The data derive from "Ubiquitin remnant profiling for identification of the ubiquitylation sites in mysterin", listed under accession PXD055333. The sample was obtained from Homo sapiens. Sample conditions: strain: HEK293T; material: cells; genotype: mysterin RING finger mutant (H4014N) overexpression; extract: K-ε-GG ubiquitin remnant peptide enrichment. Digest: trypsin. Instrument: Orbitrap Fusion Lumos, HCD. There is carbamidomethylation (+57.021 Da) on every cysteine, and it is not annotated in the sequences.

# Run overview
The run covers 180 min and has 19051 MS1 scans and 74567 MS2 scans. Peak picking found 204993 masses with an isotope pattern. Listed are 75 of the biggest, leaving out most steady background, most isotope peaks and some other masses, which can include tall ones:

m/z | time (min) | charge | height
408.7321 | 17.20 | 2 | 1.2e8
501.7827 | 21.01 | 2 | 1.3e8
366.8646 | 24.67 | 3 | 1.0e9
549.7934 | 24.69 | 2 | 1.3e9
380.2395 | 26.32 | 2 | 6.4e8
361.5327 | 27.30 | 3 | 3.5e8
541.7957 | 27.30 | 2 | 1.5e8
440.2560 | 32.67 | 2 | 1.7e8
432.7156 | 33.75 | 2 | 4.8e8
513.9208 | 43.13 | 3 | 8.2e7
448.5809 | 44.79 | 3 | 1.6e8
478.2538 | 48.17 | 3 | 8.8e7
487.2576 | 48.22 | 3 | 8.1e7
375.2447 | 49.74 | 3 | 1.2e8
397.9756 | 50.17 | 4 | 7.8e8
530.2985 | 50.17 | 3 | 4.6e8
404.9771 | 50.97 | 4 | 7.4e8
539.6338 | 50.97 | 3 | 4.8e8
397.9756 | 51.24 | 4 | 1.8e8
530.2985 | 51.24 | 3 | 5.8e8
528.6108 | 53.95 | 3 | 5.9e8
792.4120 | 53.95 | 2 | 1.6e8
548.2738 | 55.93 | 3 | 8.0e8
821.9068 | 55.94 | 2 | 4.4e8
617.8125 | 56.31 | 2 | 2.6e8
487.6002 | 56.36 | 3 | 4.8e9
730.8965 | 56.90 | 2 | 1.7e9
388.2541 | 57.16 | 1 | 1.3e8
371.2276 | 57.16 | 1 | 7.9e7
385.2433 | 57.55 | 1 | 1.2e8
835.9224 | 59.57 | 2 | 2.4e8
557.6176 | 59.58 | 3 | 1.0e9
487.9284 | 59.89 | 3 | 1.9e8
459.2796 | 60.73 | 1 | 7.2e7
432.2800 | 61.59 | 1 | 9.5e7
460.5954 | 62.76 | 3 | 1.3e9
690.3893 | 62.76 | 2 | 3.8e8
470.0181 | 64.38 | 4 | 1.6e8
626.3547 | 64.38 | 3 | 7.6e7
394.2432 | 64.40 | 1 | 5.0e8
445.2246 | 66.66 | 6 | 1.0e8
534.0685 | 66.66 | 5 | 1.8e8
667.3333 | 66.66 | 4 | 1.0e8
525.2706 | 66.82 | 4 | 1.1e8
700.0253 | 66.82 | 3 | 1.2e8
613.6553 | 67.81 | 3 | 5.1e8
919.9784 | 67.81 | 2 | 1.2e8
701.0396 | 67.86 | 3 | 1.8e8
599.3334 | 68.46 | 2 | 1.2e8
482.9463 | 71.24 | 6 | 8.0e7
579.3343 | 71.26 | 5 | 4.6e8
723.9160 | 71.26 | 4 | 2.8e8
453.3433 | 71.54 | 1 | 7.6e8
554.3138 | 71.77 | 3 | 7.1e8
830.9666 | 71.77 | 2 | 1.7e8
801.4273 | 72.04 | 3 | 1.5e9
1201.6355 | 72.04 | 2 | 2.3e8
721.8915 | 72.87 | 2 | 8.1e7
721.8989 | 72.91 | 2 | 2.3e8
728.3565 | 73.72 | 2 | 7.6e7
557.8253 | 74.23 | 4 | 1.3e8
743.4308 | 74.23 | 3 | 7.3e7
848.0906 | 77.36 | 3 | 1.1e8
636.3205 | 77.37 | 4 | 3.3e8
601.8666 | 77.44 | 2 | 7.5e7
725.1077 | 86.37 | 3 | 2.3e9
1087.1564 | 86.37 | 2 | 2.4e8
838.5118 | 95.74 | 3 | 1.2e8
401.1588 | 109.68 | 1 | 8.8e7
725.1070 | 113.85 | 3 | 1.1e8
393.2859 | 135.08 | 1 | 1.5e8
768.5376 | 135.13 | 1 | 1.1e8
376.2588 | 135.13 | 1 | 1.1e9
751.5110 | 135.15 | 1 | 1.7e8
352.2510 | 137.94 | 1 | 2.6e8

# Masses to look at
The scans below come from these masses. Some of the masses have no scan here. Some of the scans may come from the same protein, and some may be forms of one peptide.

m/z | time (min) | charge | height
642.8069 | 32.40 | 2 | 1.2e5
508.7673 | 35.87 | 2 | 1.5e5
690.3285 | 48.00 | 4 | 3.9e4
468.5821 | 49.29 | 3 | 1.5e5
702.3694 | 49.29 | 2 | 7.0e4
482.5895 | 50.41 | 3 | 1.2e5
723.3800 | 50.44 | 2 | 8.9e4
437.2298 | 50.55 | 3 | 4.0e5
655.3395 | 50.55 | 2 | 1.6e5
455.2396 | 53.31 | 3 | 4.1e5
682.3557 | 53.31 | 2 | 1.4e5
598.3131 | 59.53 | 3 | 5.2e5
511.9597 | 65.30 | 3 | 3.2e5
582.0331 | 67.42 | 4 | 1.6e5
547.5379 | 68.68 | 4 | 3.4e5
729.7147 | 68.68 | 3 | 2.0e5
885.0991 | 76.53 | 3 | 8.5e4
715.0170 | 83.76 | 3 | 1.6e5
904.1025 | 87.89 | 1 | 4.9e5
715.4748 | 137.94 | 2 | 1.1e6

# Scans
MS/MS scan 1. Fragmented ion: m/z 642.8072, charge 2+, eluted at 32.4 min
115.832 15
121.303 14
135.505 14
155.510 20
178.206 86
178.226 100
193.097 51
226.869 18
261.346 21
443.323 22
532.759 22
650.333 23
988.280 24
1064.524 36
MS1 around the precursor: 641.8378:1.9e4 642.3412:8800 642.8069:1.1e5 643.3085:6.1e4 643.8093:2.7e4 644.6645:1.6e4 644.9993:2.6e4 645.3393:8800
Peaks accounted for: a(2) at 193.097, y(9)++ at 532.759, y(6) at 650.333, y(9) at 1064.524
Putative peptide: GYGDK[+114.0429]TEATTK (weak)
Protein: NBAS subunit of NRZ tethering complex (NBAS, A2RRP1), if the peptide is right

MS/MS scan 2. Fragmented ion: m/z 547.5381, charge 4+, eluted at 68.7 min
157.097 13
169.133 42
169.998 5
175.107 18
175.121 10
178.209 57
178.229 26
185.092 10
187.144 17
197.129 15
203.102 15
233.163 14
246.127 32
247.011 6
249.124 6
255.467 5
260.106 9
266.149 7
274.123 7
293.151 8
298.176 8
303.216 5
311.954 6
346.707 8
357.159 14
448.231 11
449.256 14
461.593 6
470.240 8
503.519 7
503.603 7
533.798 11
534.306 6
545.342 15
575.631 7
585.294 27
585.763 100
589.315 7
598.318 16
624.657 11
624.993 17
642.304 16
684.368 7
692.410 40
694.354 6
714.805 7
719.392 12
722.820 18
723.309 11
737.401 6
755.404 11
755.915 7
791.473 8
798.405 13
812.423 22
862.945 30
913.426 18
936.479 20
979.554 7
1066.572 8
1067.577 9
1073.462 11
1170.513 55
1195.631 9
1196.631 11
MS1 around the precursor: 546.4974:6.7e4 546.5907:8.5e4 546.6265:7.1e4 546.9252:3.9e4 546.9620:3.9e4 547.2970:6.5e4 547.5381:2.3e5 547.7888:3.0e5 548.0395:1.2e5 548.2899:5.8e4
Peaks accounted for: a(2) at 175.107, y(1) at 175.121, b(2)-H2O at 185.092, b(2) at 203.102, y(7)+++ at 298.176, y(2) at 303.216, y(5)++ at 346.707, y(12)+++ at 503.603, y(9)++ at 533.798, y(4) at 545.342, y(14)+++ at 575.631, y(10)-H2O++ at 589.315, y(10)++ at 598.318, y(15)+++ at 624.657, y(15)+++ isotope at 624.993, y(5) at 692.410, y(11)++ at 719.392, y(6) at 791.473, y(13)++ at 812.423, y(14)++ at 862.945, y(15)++ at 936.479, y(8) at 979.554, y(9) at 1066.572, y(9) isotope at 1067.577, y(10) at 1195.631, y(10) isotope at 1196.631
Putative peptide: TTIFTDAK[+114.0429]ESSTVFELKR (very strong)
Protein: Elongin-B (ELOB, Q15370)

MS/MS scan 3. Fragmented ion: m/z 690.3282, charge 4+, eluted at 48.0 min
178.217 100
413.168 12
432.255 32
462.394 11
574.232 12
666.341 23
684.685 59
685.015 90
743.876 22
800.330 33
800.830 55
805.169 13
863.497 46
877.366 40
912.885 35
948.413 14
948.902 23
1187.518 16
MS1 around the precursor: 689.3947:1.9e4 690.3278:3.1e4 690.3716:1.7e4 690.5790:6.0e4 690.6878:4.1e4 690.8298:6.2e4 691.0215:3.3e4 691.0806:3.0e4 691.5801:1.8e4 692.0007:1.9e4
Peaks accounted for: internal PEAD at 413.168, y(6)++ at 432.255, y(18)+++ at 685.015, b(13)++ at 800.330, b(13)++ isotope at 800.830, y(6) at 863.497, b(15)++ at 877.366, b(16)++ at 912.885, b(17)++ at 948.413
Putative peptide: YCRPESQEHPEADPGAAPYLK[+114.0429]TK (weak); alternatively YCRPESQEHPEADPGAAPYLKTK[+114.0429] (very weak)
Same sequence; the site is what is uncertain.
Protein: a variant or close relative of Signal transducer and activator of transcription 3 (STAT3, P40763), if the peptide is right

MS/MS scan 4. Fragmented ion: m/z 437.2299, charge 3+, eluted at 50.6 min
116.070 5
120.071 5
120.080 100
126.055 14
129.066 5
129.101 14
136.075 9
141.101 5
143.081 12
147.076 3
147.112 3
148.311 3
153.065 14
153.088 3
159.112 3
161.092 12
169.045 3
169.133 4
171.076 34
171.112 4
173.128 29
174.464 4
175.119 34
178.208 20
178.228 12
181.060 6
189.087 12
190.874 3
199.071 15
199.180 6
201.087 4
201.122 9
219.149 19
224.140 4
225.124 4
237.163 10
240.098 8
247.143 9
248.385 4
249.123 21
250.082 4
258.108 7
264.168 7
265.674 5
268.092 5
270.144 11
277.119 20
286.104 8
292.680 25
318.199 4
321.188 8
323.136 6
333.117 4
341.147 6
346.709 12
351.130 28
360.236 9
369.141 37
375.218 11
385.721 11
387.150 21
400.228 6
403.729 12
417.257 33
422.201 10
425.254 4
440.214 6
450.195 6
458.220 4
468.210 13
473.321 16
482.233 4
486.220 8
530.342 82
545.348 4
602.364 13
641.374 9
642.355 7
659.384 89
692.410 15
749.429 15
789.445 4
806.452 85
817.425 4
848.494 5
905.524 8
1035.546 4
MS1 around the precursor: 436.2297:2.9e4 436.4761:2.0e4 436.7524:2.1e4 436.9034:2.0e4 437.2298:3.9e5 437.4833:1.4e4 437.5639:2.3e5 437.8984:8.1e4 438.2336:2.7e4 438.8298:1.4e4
Peaks accounted for: imm(F) at 120.080, internal TV-CO at 173.128, y(1) at 175.119, a(2) at 189.087, b(2)-H2O at 199.071, internal TV at 201.122, internal VF-CO at 219.149, internal VF at 247.143, internal FE-CO at 249.123, y(3)++ at 265.674, internal FE at 277.119, b(3)-H2O at 286.104, y(4)-H2O++ at 321.188, b(4)-H2O at 387.150, y(2)-NH3 at 400.228, y(5)++ at 403.729, y(2) at 417.257, b(5)-H2O at 486.220, y(3) at 530.342, y(4)-H2O at 641.374, y(4)-NH3 at 642.355, y(4) at 659.384, y(5) at 806.452, y(6) at 905.524
Putative peptide: ESSTVFELK[+114.0429]R (very strong)
Protein: Elongin-B (ELOB, Q15370)

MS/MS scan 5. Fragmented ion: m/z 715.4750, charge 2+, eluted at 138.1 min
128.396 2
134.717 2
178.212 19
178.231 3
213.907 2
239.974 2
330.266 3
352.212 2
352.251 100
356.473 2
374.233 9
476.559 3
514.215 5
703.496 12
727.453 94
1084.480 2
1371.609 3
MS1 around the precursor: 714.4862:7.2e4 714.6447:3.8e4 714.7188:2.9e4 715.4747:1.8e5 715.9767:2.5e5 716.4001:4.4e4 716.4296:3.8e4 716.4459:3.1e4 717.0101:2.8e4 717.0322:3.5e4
Peaks accounted for: none made
Putative peptide: unassigned

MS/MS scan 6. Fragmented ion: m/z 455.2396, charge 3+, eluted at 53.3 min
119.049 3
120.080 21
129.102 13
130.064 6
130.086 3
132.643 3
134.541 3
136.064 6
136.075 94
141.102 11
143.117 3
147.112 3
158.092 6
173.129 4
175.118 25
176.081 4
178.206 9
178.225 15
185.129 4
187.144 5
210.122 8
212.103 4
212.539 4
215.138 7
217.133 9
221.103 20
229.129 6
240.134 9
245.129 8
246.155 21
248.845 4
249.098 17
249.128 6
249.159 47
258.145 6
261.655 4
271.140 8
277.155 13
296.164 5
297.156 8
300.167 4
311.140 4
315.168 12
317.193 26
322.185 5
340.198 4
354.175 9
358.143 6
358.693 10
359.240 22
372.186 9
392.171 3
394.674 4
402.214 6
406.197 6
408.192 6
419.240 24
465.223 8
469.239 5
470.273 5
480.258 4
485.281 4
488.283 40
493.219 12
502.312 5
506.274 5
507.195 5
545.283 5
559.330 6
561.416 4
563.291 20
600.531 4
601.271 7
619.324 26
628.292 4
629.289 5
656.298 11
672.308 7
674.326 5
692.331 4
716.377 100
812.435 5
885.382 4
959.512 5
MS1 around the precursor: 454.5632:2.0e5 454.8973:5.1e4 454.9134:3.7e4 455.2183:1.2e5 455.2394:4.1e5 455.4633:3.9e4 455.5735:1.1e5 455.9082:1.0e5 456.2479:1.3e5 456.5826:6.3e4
Peaks accounted for: imm(Y) at 136.075, y(1)-NH3 at 158.092, y(1) at 175.118, internal IA at 185.129, y(2)-NH3 at 229.129, y(2) at 246.155, a(2) at 249.159, b(2) at 277.155, internal K[+114.0429]P at 340.198, internal EK[+114.0429]-H2O at 354.175, internal PME at 358.143, y(6)++ at 358.693, y(3) at 359.240, internal EK[+114.0429] at 372.186, b(3) at 406.197, internal EK[+114.0429]P at 469.239, y(4)-H2O at 470.273, y(4) at 488.283, y(5) at 619.324, y(6) at 716.377
Putative peptide: YLEK[+114.0429]PMEIAR (very strong)
Protein: Signal transducer and activator of transcription 3 (STAT3, P40763)

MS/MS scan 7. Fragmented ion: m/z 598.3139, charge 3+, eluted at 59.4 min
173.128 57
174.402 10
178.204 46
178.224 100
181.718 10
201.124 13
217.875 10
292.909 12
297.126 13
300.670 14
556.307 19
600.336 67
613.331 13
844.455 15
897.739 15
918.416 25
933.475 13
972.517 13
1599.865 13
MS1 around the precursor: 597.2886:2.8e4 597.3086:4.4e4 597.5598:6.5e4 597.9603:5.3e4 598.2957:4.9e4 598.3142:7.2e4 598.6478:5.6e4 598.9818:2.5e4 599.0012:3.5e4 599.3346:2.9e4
Peaks accounted for: a(2) at 173.128, b(2) at 201.124, y(6)++ at 300.670, y(6) at 600.336, y(8) at 844.455, y(9) at 972.517
Putative peptide: SLYNTK[+114.0429]QMLPAEGVK (strong)
Protein: NBAS subunit of NRZ tethering complex (NBAS, A2RRP1)

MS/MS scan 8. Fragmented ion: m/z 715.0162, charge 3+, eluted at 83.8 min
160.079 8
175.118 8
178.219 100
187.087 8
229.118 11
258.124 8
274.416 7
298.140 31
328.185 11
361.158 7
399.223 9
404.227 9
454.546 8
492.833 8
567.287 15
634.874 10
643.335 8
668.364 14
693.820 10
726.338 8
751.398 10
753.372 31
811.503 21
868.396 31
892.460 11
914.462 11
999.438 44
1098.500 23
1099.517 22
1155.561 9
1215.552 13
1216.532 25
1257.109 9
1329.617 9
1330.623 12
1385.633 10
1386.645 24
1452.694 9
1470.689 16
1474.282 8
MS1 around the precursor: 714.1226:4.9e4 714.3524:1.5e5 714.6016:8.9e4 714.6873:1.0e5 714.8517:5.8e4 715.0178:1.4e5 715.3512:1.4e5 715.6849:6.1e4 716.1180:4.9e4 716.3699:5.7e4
Peaks accounted for: y(1) at 175.118, b(3) at 361.158, y(3) at 404.227, y(4) at 567.287, y(10)-H2O++ at 726.338, y(5) at 753.372, y(6) at 868.396, y(7) at 999.438, y(8) at 1098.500
Putative peptide: MTQLTVEK[+114.0429]VMDWYQTR (very strong)
Protein: NBAS subunit of NRZ tethering complex (NBAS, A2RRP1)

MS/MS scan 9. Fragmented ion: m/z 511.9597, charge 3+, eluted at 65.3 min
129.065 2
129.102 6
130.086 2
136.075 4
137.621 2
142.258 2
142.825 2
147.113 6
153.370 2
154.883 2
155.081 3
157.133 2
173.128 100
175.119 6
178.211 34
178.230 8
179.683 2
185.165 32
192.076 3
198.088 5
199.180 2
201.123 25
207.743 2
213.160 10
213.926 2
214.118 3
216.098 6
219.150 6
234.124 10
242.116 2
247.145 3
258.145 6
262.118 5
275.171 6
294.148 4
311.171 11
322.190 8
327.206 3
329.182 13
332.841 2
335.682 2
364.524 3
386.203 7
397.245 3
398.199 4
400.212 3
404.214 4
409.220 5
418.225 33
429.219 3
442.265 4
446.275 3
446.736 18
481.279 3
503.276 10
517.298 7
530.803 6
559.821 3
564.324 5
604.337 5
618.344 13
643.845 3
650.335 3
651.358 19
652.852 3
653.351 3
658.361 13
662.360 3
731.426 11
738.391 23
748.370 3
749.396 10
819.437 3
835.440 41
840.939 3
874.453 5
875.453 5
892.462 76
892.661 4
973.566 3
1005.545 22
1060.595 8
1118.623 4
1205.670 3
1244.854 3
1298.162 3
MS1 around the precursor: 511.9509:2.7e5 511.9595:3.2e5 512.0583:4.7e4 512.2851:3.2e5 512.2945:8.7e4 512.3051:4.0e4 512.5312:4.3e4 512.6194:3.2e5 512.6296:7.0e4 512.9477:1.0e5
Peaks accounted for: y(1)-H2O at 129.102, y(1)-NH3 at 130.086, y(1) at 147.113, a(2) at 185.165, b(2) at 213.160, y(2)-NH3 at 258.145, y(2) at 275.171, b(3) at 327.206, y(3)-H2O at 386.203, y(3) at 404.214, y(4) at 517.298, y(8)++ at 530.803, y(9)++ at 604.337, y(5) at 618.344, y(10)-NH3++ at 652.852, y(10)-NH3++ isotope at 653.351, y(6) at 731.426, y(7) at 973.566, y(8) at 1060.595
Putative peptide: LVNFSK[+114.0429]LTLEQK (very strong)
Protein: NBAS subunit of NRZ tethering complex (NBAS, A2RRP1)

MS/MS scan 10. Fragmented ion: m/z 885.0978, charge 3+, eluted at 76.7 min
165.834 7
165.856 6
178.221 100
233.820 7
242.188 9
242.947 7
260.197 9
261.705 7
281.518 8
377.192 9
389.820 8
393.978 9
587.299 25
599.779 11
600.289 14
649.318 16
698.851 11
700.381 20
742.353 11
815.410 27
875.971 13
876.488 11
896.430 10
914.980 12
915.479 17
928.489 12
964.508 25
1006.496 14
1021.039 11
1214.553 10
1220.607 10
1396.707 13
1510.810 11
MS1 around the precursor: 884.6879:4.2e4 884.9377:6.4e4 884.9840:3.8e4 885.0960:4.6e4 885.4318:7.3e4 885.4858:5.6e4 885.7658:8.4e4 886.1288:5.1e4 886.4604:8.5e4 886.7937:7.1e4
Peaks accounted for: y(5) at 587.299, y(6) at 700.381, y(7) at 815.410, y(8) at 928.489
Putative peptide: TK[+114.0429]FICVTPTTCSNTIDLPMSPR (weak)
Protein: Signal transducer and activator of transcription 3 (STAT3, P40763), if the peptide is right

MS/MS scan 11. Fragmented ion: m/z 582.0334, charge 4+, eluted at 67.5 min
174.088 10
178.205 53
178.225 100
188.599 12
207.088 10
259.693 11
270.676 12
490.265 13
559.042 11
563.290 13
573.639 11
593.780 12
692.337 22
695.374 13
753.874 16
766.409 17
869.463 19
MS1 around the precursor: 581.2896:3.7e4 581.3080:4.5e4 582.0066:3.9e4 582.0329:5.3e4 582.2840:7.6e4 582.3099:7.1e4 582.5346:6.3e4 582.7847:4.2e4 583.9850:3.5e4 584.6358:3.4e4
Peaks accounted for: a(2) at 174.088, y(4) at 490.265, y(11)-NH3++ at 753.874, y(6) at 766.409, y(13)++ at 869.463
Putative peptide: NSEQETLQK[+114.0429]YSHLYDLSR (weak)
Protein: NBAS subunit of NRZ tethering complex (NBAS, A2RRP1), if the peptide is right

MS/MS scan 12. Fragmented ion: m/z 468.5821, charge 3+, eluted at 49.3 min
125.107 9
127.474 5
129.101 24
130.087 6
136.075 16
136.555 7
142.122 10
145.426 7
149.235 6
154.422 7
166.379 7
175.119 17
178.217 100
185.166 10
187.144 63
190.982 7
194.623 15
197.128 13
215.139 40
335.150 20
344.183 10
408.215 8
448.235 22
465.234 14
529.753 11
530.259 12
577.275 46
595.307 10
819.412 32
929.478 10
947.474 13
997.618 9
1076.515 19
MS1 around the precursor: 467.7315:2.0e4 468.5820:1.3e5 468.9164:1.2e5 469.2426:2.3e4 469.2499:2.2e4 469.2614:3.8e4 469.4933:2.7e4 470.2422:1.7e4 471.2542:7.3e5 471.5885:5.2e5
Peaks accounted for: y(1) at 175.119, a(2) at 187.144, b(2)-H2O at 197.128, b(2) at 215.139, y(2) at 335.150, internal TLE at 344.183, y(3) at 448.235, y(6)-H2O++ at 465.234, y(7)-H2O++ at 529.753, y(7)-H2O++ isotope at 530.259, y(4) at 577.275, y(8)++ at 595.307, y(5) at 819.412, y(6) at 947.474, y(7) at 1076.515
Putative peptide: LTLEQK[+114.0429]ELCR (very strong)
Protein: NBAS subunit of NRZ tethering complex (NBAS, A2RRP1)

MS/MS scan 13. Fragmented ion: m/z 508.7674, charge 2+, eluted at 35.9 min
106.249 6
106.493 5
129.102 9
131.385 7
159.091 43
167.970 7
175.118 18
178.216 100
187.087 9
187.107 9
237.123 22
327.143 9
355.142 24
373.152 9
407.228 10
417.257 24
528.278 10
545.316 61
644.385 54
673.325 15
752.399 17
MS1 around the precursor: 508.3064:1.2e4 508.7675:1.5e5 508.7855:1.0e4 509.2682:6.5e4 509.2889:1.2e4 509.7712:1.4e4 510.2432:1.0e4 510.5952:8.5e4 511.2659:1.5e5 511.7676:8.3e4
Peaks accounted for: imm(W) at 159.091, y(1) at 175.118, b(3)-H2O at 355.142, b(3) at 373.152, y(2) at 417.257, y(3) at 545.316, y(4) at 644.385
Putative peptide: EGWVQK[+114.0429]R (very strong)
Protein: RAC-gamma serine/threonine-protein kinase (AKT3, Q9Y243)

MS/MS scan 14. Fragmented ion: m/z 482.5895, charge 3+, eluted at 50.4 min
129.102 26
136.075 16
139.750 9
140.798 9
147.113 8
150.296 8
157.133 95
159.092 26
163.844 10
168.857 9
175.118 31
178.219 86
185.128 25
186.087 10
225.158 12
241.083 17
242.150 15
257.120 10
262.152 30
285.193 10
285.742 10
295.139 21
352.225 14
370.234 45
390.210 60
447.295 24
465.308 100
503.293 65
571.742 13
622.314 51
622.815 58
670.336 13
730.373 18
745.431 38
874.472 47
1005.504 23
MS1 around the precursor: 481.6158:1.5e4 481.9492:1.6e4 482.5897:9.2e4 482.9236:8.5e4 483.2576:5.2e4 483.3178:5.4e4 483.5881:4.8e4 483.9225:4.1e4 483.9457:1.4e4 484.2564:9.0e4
Peaks accounted for: a(2) at 157.133, y(1) at 175.118, b(2) at 185.128, internal QG at 186.087, internal LQ at 242.150, y(2) at 262.152, a(3) at 285.193, y(3) at 390.210, y(4) at 503.293, y(10)-H2O++ at 622.314, y(10)-NH3++ at 622.815, y(5) at 745.431, y(6) at 874.472, y(7) at 1005.504
Putative peptide: ALQGAMEK[+114.0429]LQSR (very strong)
Protein: Golgin subfamily A member 2 (GOLGA2, Q08379)

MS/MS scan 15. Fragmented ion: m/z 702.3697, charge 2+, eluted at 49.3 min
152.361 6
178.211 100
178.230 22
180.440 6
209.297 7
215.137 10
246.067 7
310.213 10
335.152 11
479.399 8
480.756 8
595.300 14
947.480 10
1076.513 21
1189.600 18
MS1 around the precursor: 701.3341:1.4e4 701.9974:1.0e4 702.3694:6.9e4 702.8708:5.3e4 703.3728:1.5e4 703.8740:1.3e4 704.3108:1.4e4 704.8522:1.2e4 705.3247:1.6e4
The same neutral mass as scan 12, at another charge and at about the same time. Shared peaks include that scan's b(2), y(2), y(6), y(7) and y(8)++.
Peaks accounted for: b(2) at 215.137, b(3)-H2O at 310.213, y(2) at 335.152, y(8)++ at 595.300, y(6) at 947.480, y(7) at 1076.513, y(8) at 1189.600
Putative peptide: LTLEQK[+114.0429]ELCR (strong)
Protein: NBAS subunit of NRZ tethering complex (NBAS, A2RRP1)

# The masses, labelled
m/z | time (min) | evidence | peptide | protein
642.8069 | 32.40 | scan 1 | GYGDK[+114.0429]TEATTK (uncertain) | NBAS, if the peptide is right
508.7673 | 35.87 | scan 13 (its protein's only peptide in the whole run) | EGWVQK[+114.0429]R | AKT3 (rests on one peptide)
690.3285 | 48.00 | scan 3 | YCRPESQEHPEADPGAAPYLK[+114.0429]TK (only a guess) | a variant or close relative of STAT3, if the peptide is right
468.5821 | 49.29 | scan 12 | LTLEQK[+114.0429]ELCR | NBAS
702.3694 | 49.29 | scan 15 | LTLEQK[+114.0429]ELCR | NBAS
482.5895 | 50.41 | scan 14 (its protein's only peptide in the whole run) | ALQGAMEK[+114.0429]LQSR | GOLGA2 (rests on one peptide)
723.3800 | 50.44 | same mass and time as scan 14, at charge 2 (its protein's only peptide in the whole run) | ALQGAMEK[+114.0429]LQSR | GOLGA2 (rests on one peptide)
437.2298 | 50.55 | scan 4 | ESSTVFELK[+114.0429]R | ELOB
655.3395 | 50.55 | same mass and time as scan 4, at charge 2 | ESSTVFELK[+114.0429]R | ELOB
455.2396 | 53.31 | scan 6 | YLEK[+114.0429]PMEIAR | STAT3
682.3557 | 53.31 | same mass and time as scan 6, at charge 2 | YLEK[+114.0429]PMEIAR | STAT3
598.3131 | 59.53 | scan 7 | SLYNTK[+114.0429]QMLPAEGVK | NBAS
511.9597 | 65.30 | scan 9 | LVNFSK[+114.0429]LTLEQK | NBAS
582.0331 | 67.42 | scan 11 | NSEQETLQK[+114.0429]YSHLYDLSR (uncertain) | NBAS, if the peptide is right
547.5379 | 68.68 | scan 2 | TTIFTDAK[+114.0429]ESSTVFELKR | ELOB
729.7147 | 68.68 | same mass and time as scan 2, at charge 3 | TTIFTDAK[+114.0429]ESSTVFELKR | ELOB
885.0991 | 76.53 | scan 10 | TK[+114.0429]FICVTPTTCSNTIDLPMSPR (uncertain) | STAT3, if the peptide is right
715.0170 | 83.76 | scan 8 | MTQLTVEK[+114.0429]VMDWYQTR | NBAS
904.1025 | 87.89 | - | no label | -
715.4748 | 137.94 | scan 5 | no label | -

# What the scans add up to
- Scans 2 and 4: 2 peptides of Elongin-B (ELOB, Q15370). These scans cover residues 12-29 of its 118 residues.
- Scans 7, 8, 9, 12 and 15: 4 peptides of NBAS subunit of NRZ tethering complex (NBAS, A2RRP1). These scans cover residues 668-683, 834-849 and 2226-2240 of its 2371 residues. Scans 1 and 11 may belong here too.